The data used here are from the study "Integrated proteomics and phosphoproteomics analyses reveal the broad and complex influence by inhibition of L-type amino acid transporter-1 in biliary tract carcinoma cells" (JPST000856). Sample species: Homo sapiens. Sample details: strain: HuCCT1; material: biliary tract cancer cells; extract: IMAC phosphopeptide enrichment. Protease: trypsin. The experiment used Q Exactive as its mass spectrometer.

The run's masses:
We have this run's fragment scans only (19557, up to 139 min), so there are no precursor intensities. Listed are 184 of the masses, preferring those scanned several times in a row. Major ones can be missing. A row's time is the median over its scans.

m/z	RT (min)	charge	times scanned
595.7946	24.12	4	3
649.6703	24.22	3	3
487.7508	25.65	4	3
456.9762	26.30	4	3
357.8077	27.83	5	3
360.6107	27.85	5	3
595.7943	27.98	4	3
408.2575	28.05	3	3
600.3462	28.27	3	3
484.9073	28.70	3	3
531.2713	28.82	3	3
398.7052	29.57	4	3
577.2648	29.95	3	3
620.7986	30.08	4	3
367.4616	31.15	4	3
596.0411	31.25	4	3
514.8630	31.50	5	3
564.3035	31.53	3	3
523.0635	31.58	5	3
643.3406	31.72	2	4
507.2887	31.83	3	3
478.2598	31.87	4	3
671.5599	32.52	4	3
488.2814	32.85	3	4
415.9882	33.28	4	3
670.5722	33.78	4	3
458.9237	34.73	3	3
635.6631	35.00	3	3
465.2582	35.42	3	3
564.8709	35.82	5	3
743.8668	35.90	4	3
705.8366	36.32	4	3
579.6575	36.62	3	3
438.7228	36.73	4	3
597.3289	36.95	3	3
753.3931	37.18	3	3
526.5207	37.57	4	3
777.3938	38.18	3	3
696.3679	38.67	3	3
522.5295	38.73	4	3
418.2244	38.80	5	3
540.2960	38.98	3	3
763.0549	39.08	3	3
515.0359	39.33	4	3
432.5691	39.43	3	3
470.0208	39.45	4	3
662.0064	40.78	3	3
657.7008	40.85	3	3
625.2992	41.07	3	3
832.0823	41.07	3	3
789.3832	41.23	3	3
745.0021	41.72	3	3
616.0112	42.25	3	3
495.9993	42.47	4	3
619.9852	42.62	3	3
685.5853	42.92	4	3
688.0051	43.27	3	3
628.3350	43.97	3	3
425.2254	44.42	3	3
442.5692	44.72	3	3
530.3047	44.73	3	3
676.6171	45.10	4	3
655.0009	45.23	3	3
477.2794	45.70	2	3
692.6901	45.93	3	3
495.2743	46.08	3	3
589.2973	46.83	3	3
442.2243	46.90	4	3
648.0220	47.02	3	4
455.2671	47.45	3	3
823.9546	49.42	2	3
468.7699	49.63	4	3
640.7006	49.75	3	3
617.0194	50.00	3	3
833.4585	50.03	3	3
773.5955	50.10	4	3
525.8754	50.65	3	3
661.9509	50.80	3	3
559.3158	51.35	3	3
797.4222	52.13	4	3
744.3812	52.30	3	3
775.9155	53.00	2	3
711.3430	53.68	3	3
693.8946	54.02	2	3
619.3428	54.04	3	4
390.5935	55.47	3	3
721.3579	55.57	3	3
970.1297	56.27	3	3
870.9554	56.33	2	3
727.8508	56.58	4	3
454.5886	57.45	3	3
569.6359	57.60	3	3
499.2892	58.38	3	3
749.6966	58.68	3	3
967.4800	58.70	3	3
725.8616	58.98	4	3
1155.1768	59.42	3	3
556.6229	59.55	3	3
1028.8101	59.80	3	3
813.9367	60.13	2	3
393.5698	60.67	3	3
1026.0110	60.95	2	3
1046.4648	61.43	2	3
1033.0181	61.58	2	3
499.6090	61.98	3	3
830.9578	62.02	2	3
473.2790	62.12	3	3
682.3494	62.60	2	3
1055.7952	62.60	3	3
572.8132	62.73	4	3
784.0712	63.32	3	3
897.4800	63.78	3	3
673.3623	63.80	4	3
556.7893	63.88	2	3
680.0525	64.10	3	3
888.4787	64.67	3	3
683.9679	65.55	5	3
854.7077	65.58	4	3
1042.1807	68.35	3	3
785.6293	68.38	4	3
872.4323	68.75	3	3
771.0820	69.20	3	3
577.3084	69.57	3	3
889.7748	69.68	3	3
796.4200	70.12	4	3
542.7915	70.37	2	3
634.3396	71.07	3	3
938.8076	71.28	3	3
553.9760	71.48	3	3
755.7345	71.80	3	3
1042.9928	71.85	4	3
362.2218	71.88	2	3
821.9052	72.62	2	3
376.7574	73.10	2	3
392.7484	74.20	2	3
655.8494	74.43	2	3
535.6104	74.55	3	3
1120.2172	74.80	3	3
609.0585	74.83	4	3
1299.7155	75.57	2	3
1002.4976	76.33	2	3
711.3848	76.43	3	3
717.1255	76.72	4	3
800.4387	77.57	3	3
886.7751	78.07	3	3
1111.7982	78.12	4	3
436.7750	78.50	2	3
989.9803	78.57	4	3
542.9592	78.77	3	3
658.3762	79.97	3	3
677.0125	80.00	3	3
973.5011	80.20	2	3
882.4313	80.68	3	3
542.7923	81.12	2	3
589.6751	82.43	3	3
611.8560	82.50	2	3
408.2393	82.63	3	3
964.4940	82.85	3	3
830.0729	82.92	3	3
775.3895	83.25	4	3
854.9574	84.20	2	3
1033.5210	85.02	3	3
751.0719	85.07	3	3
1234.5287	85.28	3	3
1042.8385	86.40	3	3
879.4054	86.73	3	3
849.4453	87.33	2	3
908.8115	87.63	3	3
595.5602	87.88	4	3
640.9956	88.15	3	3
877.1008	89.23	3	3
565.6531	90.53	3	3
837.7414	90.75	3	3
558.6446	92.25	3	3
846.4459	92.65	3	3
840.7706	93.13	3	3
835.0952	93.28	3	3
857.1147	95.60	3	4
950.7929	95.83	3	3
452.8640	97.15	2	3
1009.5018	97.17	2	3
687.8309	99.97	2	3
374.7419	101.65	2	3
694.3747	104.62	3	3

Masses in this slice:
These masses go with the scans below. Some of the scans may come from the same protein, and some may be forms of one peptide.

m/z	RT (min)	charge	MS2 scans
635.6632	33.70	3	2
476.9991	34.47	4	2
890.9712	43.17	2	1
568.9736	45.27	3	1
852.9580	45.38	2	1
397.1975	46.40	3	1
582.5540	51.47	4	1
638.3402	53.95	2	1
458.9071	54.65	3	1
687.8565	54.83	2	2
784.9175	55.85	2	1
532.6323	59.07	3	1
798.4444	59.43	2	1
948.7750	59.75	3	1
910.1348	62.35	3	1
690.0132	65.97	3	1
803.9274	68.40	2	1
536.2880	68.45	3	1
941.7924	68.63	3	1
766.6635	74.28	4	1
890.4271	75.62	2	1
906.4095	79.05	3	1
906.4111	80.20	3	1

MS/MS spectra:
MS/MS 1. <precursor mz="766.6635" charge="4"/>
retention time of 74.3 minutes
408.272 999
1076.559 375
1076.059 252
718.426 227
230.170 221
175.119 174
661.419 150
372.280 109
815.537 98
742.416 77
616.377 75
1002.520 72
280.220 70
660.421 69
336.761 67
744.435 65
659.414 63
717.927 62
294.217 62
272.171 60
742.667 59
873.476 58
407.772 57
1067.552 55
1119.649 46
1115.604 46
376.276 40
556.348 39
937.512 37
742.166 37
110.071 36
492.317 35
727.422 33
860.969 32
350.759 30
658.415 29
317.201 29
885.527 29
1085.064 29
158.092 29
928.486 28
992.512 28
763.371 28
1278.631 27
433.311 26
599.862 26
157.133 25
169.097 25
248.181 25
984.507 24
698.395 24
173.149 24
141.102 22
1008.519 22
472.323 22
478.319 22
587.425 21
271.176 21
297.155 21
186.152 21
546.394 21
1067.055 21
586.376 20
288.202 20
Annotated peaks:
408.272: b3^2
1076.559: y20-H3PO4^2+i
1076.059: y20-H3PO4^2
230.170: tag ion
175.119: y1
815.537: b3
742.416: p-H3PO4^4+i
616.377: y6
1002.520: y9
744.435: y7
294.217: b1^2
742.667: p-H3PO4^4+2i
873.476: y8
1115.604: y10
556.348: b6^2
742.166: p-H3PO4^4
492.317: b5^2
350.759: b2^2
158.092: y1-NH3
599.862: b7^2
169.097: internal-PA
984.507: y9-H2O
141.102: internal-PA-CO
472.323: y4
587.425: b1
271.176: y2-NH3
297.155: internal-PAQ
288.202: y2
Rank 1: [+229.1629]-K[+229.1629]LDPAQSAS[+79.9663]RENLLEEQGSIALR (very likely); [+229.1629]-K[+229.1629]LDPAQS[+79.9663]ASRENLLEEQGSIALR (long shot)
The doubt is over which residue is modified.

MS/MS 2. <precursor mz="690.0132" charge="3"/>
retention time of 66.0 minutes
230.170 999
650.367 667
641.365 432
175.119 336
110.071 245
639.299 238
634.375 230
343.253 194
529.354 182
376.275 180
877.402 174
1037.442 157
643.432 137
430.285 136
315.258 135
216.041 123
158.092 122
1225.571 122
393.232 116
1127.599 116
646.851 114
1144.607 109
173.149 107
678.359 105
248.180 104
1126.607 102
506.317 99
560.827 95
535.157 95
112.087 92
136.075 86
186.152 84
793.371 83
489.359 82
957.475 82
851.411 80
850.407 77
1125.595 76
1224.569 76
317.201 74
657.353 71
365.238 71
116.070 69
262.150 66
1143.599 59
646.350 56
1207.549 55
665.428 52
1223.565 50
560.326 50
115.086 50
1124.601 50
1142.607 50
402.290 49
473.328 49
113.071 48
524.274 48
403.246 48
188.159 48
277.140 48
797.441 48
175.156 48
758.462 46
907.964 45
Annotated peaks:
230.170: tag ion
175.119: y1
110.071: imm. H
529.354: b3
430.285: b2
158.092: y1-NH3
646.851: b10-H3PO4^2+i
678.359: y6
560.827: b8-H3PO4^2+i
112.087: imm. R-NH3
851.411: y8+i
850.407: y8
317.201: b1
646.350: b10-H3PO4^2
560.326: b8-H3PO4^2
402.290: a2
403.246: b5-NH3^2
Rank 1: [+229.1629]-SLVHRLS[+79.9663]DGDMTSALR via the M+1 peak (very likely)

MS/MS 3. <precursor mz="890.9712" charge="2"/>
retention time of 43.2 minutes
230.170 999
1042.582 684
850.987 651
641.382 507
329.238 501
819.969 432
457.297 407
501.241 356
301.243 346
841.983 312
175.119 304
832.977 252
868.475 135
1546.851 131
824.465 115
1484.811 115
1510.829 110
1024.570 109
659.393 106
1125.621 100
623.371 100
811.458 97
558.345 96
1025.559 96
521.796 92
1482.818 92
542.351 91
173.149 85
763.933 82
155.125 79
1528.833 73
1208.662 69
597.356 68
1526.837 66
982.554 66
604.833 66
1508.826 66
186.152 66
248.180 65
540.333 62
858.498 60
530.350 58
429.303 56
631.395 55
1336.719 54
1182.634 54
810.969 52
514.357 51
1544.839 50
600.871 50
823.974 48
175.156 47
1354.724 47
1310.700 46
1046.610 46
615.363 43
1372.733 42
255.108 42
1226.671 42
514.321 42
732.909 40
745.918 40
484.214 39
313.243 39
Annotated peaks:
230.170: tag ion
1042.582: y8
641.382: b4-H3PO4
329.238: b1
457.297: b2
501.241: y5
301.243: a1
841.983: p-H3PO4^2
175.119: y1
1024.570: y8-H2O
1125.621: y9-H3PO4
558.345: b3
1025.559: y8-NH3
521.796: y8^2
542.351: internal-PSK[+229.1629]
540.333: b3-H2O
858.498: y6
530.350: a3
429.303: a2
1354.724: y11-H3PO4
1226.671: y10-H3PO4
484.214: y5-NH3
Rank 1: [+229.1629]-VQTT[+79.9663]PSK[+229.1629]PGGDR (near certain)

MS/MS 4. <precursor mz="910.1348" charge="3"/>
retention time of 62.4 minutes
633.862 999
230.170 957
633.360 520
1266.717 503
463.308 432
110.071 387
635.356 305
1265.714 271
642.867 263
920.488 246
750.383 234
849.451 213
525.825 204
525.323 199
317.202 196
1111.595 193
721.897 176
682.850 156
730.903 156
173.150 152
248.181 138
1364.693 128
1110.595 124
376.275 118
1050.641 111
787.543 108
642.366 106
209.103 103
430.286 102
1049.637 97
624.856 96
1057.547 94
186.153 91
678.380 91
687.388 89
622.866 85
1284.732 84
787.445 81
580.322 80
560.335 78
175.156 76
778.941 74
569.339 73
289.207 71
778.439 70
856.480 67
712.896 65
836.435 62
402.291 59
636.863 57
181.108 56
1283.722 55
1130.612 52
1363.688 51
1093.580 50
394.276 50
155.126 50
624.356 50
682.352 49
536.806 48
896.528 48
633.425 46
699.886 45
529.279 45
Annotated peaks:
230.170: tag ion
463.308: y2
110.071: imm. H
635.356: y4
920.488: y7
750.383: y5
849.451: y6
317.202: b1
730.903: b10-H3PO4^2
376.275: y1
1057.547: y8
687.388: b9-H3PO4^2
787.445: b11-H3PO4^2
580.322: b7-H3PO4^2
289.207: a1
836.435: b11^2
636.863: b8-H3PO4^2
536.806: b6-H3PO4^2
529.279: y8^2
Rank 1: [+229.1629]-SAK[+229.1629]S[+79.9663]EESLTSLHAVDGDSK[+229.1629] (very likely); [+229.1629]-S[+79.9663]AK[+229.1629]SEESLTSLHAVDGDSK[+229.1629] (long shot); [+229.1629]-SAK[+229.1629]SEES[+79.9663]LTSLHAVDGDSK[+229.1629] (long shot)
The doubt is over which residue is modified.

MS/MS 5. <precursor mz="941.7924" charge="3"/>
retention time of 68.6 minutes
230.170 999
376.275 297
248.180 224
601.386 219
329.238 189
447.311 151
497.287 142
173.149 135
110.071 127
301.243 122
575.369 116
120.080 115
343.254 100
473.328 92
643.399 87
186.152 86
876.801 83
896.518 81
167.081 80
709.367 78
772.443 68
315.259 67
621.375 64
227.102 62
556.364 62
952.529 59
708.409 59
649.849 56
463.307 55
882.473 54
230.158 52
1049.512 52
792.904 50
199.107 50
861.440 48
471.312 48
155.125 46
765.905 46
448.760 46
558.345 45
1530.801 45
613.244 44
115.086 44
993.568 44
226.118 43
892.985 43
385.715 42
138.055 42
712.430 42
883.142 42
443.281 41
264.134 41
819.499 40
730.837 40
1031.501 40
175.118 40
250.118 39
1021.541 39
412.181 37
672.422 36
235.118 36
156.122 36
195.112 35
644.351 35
Annotated peaks:
230.170: tag ion
376.275: y1
601.386: y3
120.080: imm. F
343.254: b1
643.399: b4
709.367: b11-H3PO4^2
315.259: a1
471.312: b2
819.499: y5
672.422: y4
Rank 1: [+229.1629]-LQTATMETSRS[+79.9663]PS[+79.9663]PQFAPQK[+229.1629] (toss-up); [+229.1629]-LQTATMETS[+79.9663]RSPS[+79.9663]PQFAPQK[+229.1629] (long shot); [+229.1629]-LQTATMET[+79.9663]SRSPS[+79.9663]PQFAPQK[+229.1629] (long shot); [+229.1629]-LQTAT[+79.9663]METSRSPS[+79.9663]PQFAPQK[+229.1629] (long shot)
The doubt is over which residue is modified.

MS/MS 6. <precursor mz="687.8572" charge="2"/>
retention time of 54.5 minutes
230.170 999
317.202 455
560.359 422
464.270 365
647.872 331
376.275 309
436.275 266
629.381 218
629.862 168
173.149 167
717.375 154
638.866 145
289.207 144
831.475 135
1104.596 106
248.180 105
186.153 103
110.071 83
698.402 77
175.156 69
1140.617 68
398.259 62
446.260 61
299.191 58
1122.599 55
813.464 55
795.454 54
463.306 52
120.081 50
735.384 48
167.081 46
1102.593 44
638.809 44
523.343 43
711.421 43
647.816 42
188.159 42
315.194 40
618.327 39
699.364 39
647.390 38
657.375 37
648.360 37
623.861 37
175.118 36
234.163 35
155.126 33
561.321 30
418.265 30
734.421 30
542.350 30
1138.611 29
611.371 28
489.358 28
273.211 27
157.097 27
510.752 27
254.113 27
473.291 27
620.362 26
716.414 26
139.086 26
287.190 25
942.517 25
Annotated peaks:
230.170: tag ion
317.202: b1
560.359: y3
464.270: b2
376.275: y1
436.275: a2
629.381: y4-H3PO4
717.375: b5-H3PO4
638.866: p-H3PO4^2
289.207: a1
446.260: b2-H2O
813.464: y6-H3PO4
463.306: y2
120.081: imm. F
315.194: y4-H3PO4^2
648.360: b4
561.321: b3
542.350: y3-H2O
620.362: a4
716.414: y5-H3PO4
Rank 1: [+229.1629]-SFPSS[+79.9663]PSK[+229.1629] (near certain)

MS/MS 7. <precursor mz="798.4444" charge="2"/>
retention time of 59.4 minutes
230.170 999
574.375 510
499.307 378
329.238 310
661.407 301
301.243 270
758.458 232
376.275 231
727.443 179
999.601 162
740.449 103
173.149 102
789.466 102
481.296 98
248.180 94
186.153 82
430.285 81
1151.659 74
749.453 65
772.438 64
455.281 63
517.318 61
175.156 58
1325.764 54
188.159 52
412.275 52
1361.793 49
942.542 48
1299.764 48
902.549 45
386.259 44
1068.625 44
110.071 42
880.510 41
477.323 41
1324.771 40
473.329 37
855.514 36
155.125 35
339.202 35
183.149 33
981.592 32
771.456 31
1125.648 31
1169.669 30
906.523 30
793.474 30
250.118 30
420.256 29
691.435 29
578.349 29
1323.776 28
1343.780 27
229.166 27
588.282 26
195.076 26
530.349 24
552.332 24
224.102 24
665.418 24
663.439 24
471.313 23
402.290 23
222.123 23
Annotated peaks:
230.170: tag ion
574.375: y3
499.307: b3-H3PO4
329.238: b1
661.407: y4
301.243: a1
376.275: y1
999.601: y7
789.466: y5
430.285: b2
749.453: p-H3PO4^2
772.438: y5-NH3
412.275: b2-H2O
902.549: y6
1068.625: y8-H3PO4
477.323: y2
339.202: internal-PLQ
981.592: y7-H2O
771.456: y5-H2O
1169.669: y9-H3PO4
402.290: a2
Rank 1: [+229.1629]-VTS[+79.9663]PLQSPTK[+229.1629] (near certain)

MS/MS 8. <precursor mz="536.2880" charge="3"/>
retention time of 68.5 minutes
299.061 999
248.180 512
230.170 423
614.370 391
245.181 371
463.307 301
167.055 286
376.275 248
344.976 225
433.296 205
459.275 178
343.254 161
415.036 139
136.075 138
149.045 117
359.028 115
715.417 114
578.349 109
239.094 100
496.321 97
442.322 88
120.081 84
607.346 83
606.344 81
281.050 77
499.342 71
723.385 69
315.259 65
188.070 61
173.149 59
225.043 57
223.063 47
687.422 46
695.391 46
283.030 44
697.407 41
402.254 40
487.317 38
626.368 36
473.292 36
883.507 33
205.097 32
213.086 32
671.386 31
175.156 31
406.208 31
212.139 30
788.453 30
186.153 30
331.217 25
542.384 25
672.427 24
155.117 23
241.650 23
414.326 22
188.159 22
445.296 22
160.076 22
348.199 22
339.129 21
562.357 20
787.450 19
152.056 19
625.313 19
Annotated peaks:
230.170: tag ion
614.370: b4
463.307: y2
376.275: y1
343.254: b1
136.075: imm. Y
715.417: b5
442.322: b2
499.342: b3
315.259: a1
687.422: a5
695.391: y4-H3PO4
697.407: b5-H2O
626.368: y3
883.507: b7-H3PO4
414.326: a2
445.296: y2-H2O
348.199: y4-H3PO4^2
Rank 1: [+229.1629]-LVGDTVS[+79.9663]YSK[+229.1629] (near certain)

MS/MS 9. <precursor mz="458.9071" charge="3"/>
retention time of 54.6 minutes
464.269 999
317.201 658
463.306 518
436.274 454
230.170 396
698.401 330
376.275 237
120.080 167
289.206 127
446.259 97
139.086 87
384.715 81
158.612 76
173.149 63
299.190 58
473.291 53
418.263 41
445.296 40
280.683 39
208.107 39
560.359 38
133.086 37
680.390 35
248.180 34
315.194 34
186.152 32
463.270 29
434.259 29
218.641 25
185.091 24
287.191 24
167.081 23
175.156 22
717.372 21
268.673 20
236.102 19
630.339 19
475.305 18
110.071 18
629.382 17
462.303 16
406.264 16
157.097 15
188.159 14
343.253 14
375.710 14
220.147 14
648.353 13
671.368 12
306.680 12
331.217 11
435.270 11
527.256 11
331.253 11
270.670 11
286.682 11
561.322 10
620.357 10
Same neutral mass as scan 6, at another charge and at about the same time. Shared peaks include that scan's b1, b2, b3, b4, y1, y2 and y3.
Annotated peaks:
464.269: b2
317.201: b1
463.306: y2
436.274: a2
230.170: tag ion
376.275: y1
120.080: imm. F
289.206: a1
446.259: b2-H2O
445.296: y2-H2O
280.683: y3^2
560.359: y3
315.194: y4-H3PO4^2
185.091: internal-PS
167.081: internal-PS-H2O
717.372: b5-H3PO4
630.339: b4-H2O
629.382: y4-H3PO4
157.097: internal-PS-CO
648.353: b4
561.322: b3
620.357: a4
Rank 1: [+229.1629]-SFPSS[+79.9663]PSK[+229.1629] (near certain)

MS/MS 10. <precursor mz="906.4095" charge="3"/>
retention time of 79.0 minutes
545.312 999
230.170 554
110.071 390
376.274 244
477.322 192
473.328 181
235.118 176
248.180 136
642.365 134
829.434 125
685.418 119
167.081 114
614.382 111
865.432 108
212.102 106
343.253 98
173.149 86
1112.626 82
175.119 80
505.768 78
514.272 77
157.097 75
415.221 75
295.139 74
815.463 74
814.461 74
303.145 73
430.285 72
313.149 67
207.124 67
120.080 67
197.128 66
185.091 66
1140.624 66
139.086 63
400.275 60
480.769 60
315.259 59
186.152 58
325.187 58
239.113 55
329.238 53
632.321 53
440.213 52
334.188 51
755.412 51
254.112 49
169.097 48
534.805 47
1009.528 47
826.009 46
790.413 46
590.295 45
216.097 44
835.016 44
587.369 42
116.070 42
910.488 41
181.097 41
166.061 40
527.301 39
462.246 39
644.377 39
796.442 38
Annotated peaks:
545.312: b3
230.170: tag ion
110.071: imm. H
642.365: b4
865.432: y7
343.253: b1
295.139: internal-PSQ-H2O
303.145: y2
430.285: b2
313.149: internal-PSQ
120.080: imm. F
315.259: a1
334.188: internal-PHV
527.301: b3-H2O
462.246: internal-PHVQ
Rank 1: [+229.1629]-LSDPPTS[+79.9663]PSSPSQMMPHVQTHF (toss-up); [+229.1629]-LSDPPTSPSS[+79.9663]PSQMMPHVQTHF (long shot); [+229.1629]-LSDPPT[+79.9663]SPSSPSQMMPHVQTHF (long shot); [+229.1629]-LSDPPTSPSSPS[+79.9663]QMMPHVQTHF (long shot)
The doubt is over which residue is modified.

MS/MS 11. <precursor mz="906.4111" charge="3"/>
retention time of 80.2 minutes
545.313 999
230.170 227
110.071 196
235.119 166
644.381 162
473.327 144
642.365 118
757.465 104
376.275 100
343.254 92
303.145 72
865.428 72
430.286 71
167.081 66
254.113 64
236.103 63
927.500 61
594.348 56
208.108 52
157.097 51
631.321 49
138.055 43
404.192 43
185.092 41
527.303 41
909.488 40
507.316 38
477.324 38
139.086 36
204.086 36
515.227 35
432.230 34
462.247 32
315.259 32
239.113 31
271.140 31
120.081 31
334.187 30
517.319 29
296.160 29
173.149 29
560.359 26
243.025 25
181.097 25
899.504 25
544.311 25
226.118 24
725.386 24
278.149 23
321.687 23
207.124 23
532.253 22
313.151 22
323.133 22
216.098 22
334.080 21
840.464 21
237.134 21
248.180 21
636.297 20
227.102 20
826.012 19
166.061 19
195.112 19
Annotated peaks:
545.313: b3
230.170: tag ion
110.071: imm. H
235.119: internal-PH
642.365: b4
343.254: b1
303.145: y2
865.428: y7
430.286: b2
167.081: internal-SP-H2O
927.500: b7
157.097: internal-SP-CO
631.321: y5
404.192: y3
185.092: internal-SP
527.303: b3-H2O
909.488: b7-H2O
515.227: y4-NH3
462.247: internal-PHVQ
315.259: a1
239.113: internal-TH
120.081: imm. F
334.187: internal-PHV
517.319: a3
296.160: internal-PPT
899.504: a7
278.149: internal-PPT-H2O
207.124: internal-PH-CO
532.253: y4
313.151: internal-PSQ
216.098: internal-SQ
840.464: b6
237.134: internal-HV
195.112: internal-PP
Rank 1: [+229.1629]-LSDPPTSPSS[+79.9663]PSQMMPHVQTHF (toss-up); [+229.1629]-LSDPPTSPSSPS[+79.9663]QMMPHVQTHF (long shot); [+229.1629]-LSDPPTSPS[+79.9663]SPSQMMPHVQTHF (long shot)
The doubt is over which residue is modified.

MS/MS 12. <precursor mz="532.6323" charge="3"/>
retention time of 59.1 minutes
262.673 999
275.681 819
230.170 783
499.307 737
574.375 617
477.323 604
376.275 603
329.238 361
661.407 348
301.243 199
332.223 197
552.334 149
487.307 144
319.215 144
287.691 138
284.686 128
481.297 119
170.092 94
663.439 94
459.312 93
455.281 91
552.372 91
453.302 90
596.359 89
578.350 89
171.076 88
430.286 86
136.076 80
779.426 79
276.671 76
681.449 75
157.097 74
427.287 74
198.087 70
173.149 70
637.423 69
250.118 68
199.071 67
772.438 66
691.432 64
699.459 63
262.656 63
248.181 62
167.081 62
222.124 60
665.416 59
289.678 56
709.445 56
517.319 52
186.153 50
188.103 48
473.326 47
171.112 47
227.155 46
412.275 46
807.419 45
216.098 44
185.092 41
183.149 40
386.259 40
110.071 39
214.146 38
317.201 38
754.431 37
Same neutral mass as scan 7, at another charge and at about the same time. Recurring here: that scan's b1, b2, y1, y2, y3 and y4.
Annotated peaks:
230.170: tag ion
499.307: b3-H3PO4
574.375: y3
477.323: y2
376.275: y1
329.238: b1
661.407: y4
301.243: a1
287.691: y3^2
459.312: y2-H2O
596.359: b4-H3PO4
430.286: b2
779.426: a5
157.097: internal-SP-CO
198.087: internal-QS-H2O
772.438: y5-NH3
167.081: internal-SP-H2O
709.445: b5-H3PO4
188.103: internal-QS-CO
412.275: b2-H2O
807.419: b5
216.098: internal-QS
185.092: internal-SP
Rank 1: [+229.1629]-VTS[+79.9663]PLQSPTK[+229.1629] (near certain)

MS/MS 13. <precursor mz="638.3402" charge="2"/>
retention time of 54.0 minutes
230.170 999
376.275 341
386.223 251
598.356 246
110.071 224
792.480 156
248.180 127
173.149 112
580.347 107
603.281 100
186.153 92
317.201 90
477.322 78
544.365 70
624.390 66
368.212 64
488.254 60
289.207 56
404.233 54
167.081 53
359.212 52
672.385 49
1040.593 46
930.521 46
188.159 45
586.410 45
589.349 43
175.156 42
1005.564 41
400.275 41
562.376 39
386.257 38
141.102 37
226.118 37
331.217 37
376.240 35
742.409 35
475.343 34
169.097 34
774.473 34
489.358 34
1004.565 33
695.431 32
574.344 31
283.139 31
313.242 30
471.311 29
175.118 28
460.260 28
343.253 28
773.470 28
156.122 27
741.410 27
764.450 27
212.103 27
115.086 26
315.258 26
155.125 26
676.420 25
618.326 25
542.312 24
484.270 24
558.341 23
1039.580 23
Annotated peaks:
230.170: tag ion
376.275: y1
386.223: b2-H3PO4
792.480: y5
317.201: b1
477.322: y2
624.390: y3
289.207: a1
589.349: p-H3PO4^2
774.473: y5-H2O
695.431: y4
Rank 1: [+229.1629]-SS[+79.9663]PAFTK[+229.1629] (near certain)

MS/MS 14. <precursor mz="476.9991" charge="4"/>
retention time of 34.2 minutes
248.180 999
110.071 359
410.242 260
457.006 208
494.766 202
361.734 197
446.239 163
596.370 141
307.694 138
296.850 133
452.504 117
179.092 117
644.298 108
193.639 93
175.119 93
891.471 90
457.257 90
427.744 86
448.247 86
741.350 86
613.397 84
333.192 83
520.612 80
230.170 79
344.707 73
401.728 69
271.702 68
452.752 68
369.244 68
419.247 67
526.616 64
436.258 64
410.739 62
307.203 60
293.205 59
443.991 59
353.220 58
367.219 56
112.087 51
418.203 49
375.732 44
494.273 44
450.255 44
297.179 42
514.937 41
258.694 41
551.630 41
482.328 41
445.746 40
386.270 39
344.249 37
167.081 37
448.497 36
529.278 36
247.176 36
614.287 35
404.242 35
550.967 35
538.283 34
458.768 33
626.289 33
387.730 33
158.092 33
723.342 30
Annotated peaks: -
Rank 1: unknown

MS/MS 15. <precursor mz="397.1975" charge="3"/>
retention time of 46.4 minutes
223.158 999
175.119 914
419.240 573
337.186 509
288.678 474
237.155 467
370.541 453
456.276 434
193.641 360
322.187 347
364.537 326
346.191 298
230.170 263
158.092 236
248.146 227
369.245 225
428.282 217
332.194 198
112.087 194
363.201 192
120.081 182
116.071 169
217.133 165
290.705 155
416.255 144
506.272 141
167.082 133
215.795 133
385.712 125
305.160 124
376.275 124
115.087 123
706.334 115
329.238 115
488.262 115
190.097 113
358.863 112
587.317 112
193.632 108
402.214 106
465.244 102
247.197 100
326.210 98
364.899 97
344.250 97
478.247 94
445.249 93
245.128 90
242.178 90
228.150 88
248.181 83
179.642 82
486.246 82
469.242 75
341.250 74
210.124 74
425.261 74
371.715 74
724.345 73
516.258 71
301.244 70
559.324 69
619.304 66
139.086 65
Annotated peaks:
175.119: y1
419.240: y3
337.186: b4-H3PO4^2
237.155: b2^2
456.276: b2-NH3
193.641: b1^2
322.187: y2
364.537: p-H3PO4^3
230.170: tag ion
158.092: y1-NH3
112.087: imm. R-NH3
120.081: imm. F
217.133: internal-PF-CO
385.712: b5-H3PO4^2
305.160: y2-NH3
706.334: y6-H3PO4
488.262: y4-H3PO4
587.317: b3-NH3
402.214: y3-NH3
245.128: internal-PF
228.150: b2-H2O^2
210.124: y3^2
619.304: y5-H3PO4
Rank 1: [+229.1629]-RSMS[+79.9663]PFR (near certain)

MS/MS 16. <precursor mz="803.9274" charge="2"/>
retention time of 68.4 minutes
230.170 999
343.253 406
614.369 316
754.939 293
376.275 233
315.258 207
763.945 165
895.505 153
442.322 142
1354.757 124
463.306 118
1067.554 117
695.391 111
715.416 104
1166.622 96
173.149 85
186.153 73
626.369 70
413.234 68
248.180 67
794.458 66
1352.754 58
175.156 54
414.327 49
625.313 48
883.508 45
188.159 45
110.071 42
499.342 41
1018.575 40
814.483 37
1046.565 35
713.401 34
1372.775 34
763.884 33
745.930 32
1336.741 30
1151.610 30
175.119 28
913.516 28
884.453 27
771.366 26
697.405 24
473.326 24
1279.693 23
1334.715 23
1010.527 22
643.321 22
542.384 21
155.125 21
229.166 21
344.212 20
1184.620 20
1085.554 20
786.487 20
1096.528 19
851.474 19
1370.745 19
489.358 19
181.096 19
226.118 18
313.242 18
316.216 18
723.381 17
Same neutral mass as scan 8, at another charge and at about the same time. Shared peaks include that scan's b1, b2, b3, b4, b5, y1, y2 and y3.
Annotated peaks:
230.170: tag ion
343.253: b1
614.369: b4
754.939: p-H3PO4^2
376.275: y1
315.258: a1
895.505: y6-H3PO4
442.322: b2
463.306: y2
1067.554: y8-H3PO4
695.391: y4-H3PO4
715.416: b5
1166.622: y9-H3PO4
626.369: y3
794.458: y5-H3PO4
414.327: a2
883.508: b7-H3PO4
499.342: b3
814.483: b6
1046.565: b8-H3PO4
697.405: b5-H2O
1010.527: y7-H3PO4
786.487: a6
Rank 1: [+229.1629]-LVGDTVS[+79.9663]YSK[+229.1629] (near certain)

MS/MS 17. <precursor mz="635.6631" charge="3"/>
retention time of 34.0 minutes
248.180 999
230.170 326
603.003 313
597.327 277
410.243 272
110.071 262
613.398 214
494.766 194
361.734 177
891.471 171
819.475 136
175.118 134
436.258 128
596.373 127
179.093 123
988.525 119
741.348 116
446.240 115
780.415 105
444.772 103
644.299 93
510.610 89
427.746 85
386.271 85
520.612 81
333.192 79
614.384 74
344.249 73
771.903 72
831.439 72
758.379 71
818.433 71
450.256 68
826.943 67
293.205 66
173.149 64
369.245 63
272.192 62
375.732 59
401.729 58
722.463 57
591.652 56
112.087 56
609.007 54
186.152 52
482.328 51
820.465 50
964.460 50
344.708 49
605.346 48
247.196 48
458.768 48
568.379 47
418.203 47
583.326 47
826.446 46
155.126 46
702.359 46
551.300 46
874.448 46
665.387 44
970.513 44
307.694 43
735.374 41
Annotated peaks:
230.170: tag ion
110.071: imm. H
613.398: b3
175.118: y1
596.373: b3-NH3
386.271: b1
112.087: imm. R-NH3
551.300: b7^2
874.448: y8
735.374: b11^2
Rank 1: [+229.1629]-RVQS[+79.9663]LHAPPSSM[+15.9949]IR via the M+1 peak (toss-up)

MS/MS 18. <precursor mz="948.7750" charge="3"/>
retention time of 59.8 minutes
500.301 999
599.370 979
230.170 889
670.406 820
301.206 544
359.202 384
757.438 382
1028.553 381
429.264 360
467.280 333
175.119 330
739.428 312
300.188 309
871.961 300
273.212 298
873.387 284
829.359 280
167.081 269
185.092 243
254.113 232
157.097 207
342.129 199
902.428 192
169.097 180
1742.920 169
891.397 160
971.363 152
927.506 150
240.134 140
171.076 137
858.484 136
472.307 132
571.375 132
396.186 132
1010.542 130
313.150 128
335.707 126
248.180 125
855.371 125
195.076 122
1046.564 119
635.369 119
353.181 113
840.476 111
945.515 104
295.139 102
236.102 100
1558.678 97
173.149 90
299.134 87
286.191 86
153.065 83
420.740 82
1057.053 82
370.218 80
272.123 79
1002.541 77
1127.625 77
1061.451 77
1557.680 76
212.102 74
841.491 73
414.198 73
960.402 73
Annotated peaks:
500.301: b3
599.370: b4
230.170: tag ion
670.406: b5
301.206: b1
359.202: y3
757.438: b6
1028.553: b9-H2O
429.264: b2
175.119: y1
739.428: b6-H2O
273.212: a1
873.387: y8-H3PO4
167.081: internal-PS-H2O
185.092: internal-PS
254.113: internal-SPS-H2O
157.097: internal-PS-CO
1742.920: b16
971.363: y8
927.506: b8-H2O
858.484: b7
472.307: a3
571.375: a4
313.150: internal-PSQ
1046.564: b9
840.476: b7-H2O
945.515: b8
295.139: internal-PSQ-H2O
272.123: internal-SPS
1127.625: b10-H2O
414.198: internal-PSQT
Rank 1: [+229.1629]-AQAVASTSTVPSPSQTMPSC[+57.0215]TS[+79.9663]PSR (likely); [+229.1629]-AQAVASTSTVPSPSQTMPSC[+57.0215]T[+79.9663]SPSR (long shot); [+229.1629]-AQAVASTSTVPSPSQTMPS[+79.9663]C[+57.0215]TSPSR (long shot)
The doubt is over which residue is modified.

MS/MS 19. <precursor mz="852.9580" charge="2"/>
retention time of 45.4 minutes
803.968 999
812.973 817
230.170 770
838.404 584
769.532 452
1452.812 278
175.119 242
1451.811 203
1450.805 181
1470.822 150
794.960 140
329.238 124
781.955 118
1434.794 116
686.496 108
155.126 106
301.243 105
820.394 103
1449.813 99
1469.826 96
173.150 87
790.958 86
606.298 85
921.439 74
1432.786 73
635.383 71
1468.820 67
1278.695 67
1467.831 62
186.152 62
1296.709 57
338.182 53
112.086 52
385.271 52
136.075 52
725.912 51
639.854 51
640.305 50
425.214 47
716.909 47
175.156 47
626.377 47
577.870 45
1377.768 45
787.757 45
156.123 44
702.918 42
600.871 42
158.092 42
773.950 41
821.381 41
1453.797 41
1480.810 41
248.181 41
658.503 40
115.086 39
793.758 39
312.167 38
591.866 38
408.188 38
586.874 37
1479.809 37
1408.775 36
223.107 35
Annotated peaks:
803.968: p-H3PO4^2
230.170: tag ion
838.404: y7
769.532: b3-H3PO4
175.119: y1
329.238: b1
686.496: b2
301.243: a1
820.394: y7-H2O
921.439: y8-H3PO4
635.383: b8-H3PO4^2
1278.695: y9-H3PO4
338.182: y2
112.086: imm. R-NH3
136.075: imm. Y
639.854: y9-H3PO4^2
640.305: y5
425.214: y3
716.909: b9-H3PO4^2
158.092: y1-NH3
821.381: y7-NH3
658.503: a2
591.866: b7-H3PO4^2
408.188: y3-NH3
Rank 1: [+229.1629]-VK[+229.1629]T[+79.9663]PTSQSYR (near certain)

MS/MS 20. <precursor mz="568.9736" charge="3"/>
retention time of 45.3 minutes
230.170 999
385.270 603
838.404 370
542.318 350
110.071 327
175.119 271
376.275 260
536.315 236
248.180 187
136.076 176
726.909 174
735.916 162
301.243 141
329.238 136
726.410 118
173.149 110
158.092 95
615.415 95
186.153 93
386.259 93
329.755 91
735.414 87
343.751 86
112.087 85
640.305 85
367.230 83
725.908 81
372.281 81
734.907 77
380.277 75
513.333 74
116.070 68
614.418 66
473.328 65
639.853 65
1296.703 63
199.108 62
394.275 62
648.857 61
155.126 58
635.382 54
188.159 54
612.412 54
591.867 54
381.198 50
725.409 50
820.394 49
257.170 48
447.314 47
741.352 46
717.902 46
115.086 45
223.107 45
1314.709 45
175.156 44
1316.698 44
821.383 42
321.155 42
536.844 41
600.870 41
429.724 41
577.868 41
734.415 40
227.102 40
The same neutral mass as scan 19, in a different charge state and at about the same time. Recurring here: that scan's b1, y1, y5 and y7.
Annotated peaks:
230.170: tag ion
385.270: b3-H3PO4^2
838.404: y7
175.119: y1
536.315: p-H3PO4^3
136.076: imm. Y
301.243: a1
329.238: b1
158.092: y1-NH3
343.751: b2^2
112.087: imm. R-NH3
640.305: y5
639.853: y9-H3PO4^2
635.382: b8-H3PO4^2
591.867: b7-H3PO4^2
820.394: y7-H2O
741.352: y6
821.383: y7-NH3
321.155: y2-NH3
Rank 1: [+229.1629]-VK[+229.1629]T[+79.9663]PTSQSYR (near certain)

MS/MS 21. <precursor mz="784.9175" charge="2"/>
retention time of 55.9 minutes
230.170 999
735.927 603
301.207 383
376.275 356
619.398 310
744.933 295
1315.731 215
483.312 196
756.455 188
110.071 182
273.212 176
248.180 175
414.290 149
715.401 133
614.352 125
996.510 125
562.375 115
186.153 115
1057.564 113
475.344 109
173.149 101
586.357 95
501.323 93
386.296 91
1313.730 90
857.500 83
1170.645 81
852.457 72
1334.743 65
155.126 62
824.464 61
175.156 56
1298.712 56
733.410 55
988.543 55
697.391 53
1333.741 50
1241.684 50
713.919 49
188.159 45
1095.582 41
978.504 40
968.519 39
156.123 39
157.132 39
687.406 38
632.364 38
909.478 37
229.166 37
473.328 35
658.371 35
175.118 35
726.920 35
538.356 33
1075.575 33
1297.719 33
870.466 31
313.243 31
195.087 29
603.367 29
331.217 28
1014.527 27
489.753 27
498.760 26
Annotated peaks:
230.170: tag ion
735.927: p-H3PO4^2
301.207: b1
376.275: y1
619.398: y4
483.312: b3-H3PO4
756.455: y5
110.071: imm. H
273.212: a1
414.290: b2
715.401: b5-H3PO4
614.352: b4-H3PO4
996.510: b8-H3PO4
562.375: y3
1057.564: y8-H3PO4
475.344: y2
386.296: a2
857.500: y6
1170.645: y9-H3PO4
852.457: b6-H3PO4
988.543: y7
1095.582: b9-H3PO4
909.478: b7-H3PO4
195.087: internal-HG
498.760: b8-H3PO4^2
Rank 1: [+229.1629]-ALS[+79.9663]MTHGSVK[+229.1629] (very likely); [+229.1629]-ALSMT[+79.9663]HGSVK[+229.1629] (long shot)
The doubt is over which residue is modified.

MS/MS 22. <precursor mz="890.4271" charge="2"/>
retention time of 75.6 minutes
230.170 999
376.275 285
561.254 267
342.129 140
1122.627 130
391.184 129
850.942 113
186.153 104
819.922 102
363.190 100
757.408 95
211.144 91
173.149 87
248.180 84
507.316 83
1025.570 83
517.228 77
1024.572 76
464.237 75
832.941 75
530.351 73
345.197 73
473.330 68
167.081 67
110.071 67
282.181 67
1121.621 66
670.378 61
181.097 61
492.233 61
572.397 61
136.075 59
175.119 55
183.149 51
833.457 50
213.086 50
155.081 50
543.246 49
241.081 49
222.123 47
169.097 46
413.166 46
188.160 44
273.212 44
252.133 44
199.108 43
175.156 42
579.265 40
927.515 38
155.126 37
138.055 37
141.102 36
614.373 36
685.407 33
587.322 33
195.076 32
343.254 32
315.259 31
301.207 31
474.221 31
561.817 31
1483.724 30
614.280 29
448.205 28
Annotated peaks:
230.170: tag ion
376.275: y1
1122.627: y8+i
757.408: y4
507.316: y2
1025.570: y7+i
1024.572: y7
1121.621: y8
670.378: y3
136.075: imm. Y
927.515: y6
Rank 1: [+229.1629]-C[+57.0215]TS[+79.9663]PPGLSYMK[+229.1629] via the M+1 peak (very likely)

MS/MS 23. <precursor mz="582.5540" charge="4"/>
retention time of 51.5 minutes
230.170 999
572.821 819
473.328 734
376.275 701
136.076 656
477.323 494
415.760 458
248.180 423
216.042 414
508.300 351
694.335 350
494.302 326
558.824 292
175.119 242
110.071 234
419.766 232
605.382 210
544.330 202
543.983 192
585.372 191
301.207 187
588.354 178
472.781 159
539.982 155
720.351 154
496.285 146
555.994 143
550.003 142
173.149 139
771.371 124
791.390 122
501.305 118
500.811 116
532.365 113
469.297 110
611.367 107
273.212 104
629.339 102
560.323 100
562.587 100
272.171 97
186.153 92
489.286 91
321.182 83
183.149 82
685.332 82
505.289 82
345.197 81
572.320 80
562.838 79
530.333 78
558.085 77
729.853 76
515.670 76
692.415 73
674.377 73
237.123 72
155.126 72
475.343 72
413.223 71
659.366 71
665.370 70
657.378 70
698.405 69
Annotated peaks:
230.170: tag ion
572.821: b8^2
376.275: y1
136.076: imm. Y
477.323: y2
415.760: b4^2
216.042: imm. Y(ph)
508.300: b7^2
694.335: b9^2
605.382: y3
544.330: internal-K[+229.1629]AD
588.354: y3-NH3
472.781: b6^2
771.371: b11-H2O^2
685.332: b9-H2O^2
729.853: b10^2
Rank 1: [+229.1629]-GK[+229.1629]ADGGAEY[+79.9663]ATYQTK[+229.1629] (very likely); [+229.1629]-GK[+229.1629]ADGGAEYATY[+79.9663]QTK[+229.1629] (long shot)
The doubt is over which residue is modified.

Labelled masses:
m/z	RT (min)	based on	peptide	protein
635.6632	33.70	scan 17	[+229.1629]-RVQS[+79.9663]LHAPPSSM[+15.9949]IR via the M+1 peak (only a guess)	ARHGAP32, if the peptide is right
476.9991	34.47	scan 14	unknown	-
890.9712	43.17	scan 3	[+229.1629]-VQTT[+79.9663]PSK[+229.1629]PGGDR	CDC20
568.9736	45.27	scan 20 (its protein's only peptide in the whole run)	[+229.1629]-VK[+229.1629]T[+79.9663]PTSQSYR	ZNF281 (rests on one peptide)
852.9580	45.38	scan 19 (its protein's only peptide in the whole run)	[+229.1629]-VK[+229.1629]T[+79.9663]PTSQSYR	ZNF281 (rests on one peptide)
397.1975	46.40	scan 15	[+229.1629]-RSMS[+79.9663]PFR	PKMYT1
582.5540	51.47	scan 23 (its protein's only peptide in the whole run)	[+229.1629]-GK[+229.1629]ADGGAEY[+79.9663]ATYQTK[+229.1629] (site uncertain)	CD46 (or a close relative) (rests on one peptide)
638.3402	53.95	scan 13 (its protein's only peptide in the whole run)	[+229.1629]-SS[+79.9663]PAFTK[+229.1629]	YOD1 (rests on one peptide)
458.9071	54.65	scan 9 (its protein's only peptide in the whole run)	[+229.1629]-SFPSS[+79.9663]PSK[+229.1629]	EHMT2 (rests on one peptide)
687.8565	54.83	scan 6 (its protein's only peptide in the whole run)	[+229.1629]-SFPSS[+79.9663]PSK[+229.1629]	EHMT2 (rests on one peptide)
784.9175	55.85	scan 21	[+229.1629]-ALS[+79.9663]MTHGSVK[+229.1629] (site uncertain)	SLC20A2
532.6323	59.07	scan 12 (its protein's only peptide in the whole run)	[+229.1629]-VTS[+79.9663]PLQSPTK[+229.1629]	PLEKHA7 (rests on one peptide)
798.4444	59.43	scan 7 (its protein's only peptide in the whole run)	[+229.1629]-VTS[+79.9663]PLQSPTK[+229.1629]	PLEKHA7 (rests on one peptide)
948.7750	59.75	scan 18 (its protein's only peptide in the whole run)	[+229.1629]-AQAVASTSTVPSPSQTMPSC[+57.0215]TS[+79.9663]PSR (site uncertain)	ZFAND2B (rests on one peptide)
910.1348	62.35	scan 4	[+229.1629]-SAK[+229.1629]S[+79.9663]EESLTSLHAVDGDSK[+229.1629] (site uncertain)	ARHGAP32
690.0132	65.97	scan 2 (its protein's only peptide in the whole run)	[+229.1629]-SLVHRLS[+79.9663]DGDMTSALR via the M+1 peak	ATRIP (rests on one peptide)
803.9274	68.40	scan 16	[+229.1629]-LVGDTVS[+79.9663]YSK[+229.1629]	SLC20A2
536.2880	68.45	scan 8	[+229.1629]-LVGDTVS[+79.9663]YSK[+229.1629]	SLC20A2
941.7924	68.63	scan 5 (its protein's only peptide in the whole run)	[+229.1629]-LQTATMETSRS[+79.9663]PS[+79.9663]PQFAPQK[+229.1629] (site uncertain)	SHROOM2 (rests on one peptide)
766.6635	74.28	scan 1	[+229.1629]-K[+229.1629]LDPAQSAS[+79.9663]RENLLEEQGSIALR (site uncertain)	SPTAN1
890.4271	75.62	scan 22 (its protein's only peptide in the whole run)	[+229.1629]-C[+57.0215]TS[+79.9663]PPGLSYMK[+229.1629] via the M+1 peak	SHROOM2 (rests on one peptide)
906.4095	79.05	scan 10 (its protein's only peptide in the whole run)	[+229.1629]-LSDPPTS[+79.9663]PSSPSQMMPHVQTHF (only a guess)	MTM1, if the peptide is right (rests on one peptide)
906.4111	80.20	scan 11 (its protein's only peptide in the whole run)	[+229.1629]-LSDPPTSPSS[+79.9663]PSQMMPHVQTHF (site uncertain)	MTM1 (rests on one peptide)

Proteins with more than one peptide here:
- Scans 5 and 22: 2 peptides of Protein Shroom2 (SHROOM2, Q13796). These scans cover residues 1161-1180 and 1295-1305 of its 1616 residues.
- Scans 8, 16 and 21: 2 peptides of Sodium-dependent phosphate transporter 2 (SLC20A2, Q08357). These scans cover residues 314-323 and 416-425 of its 652 residues.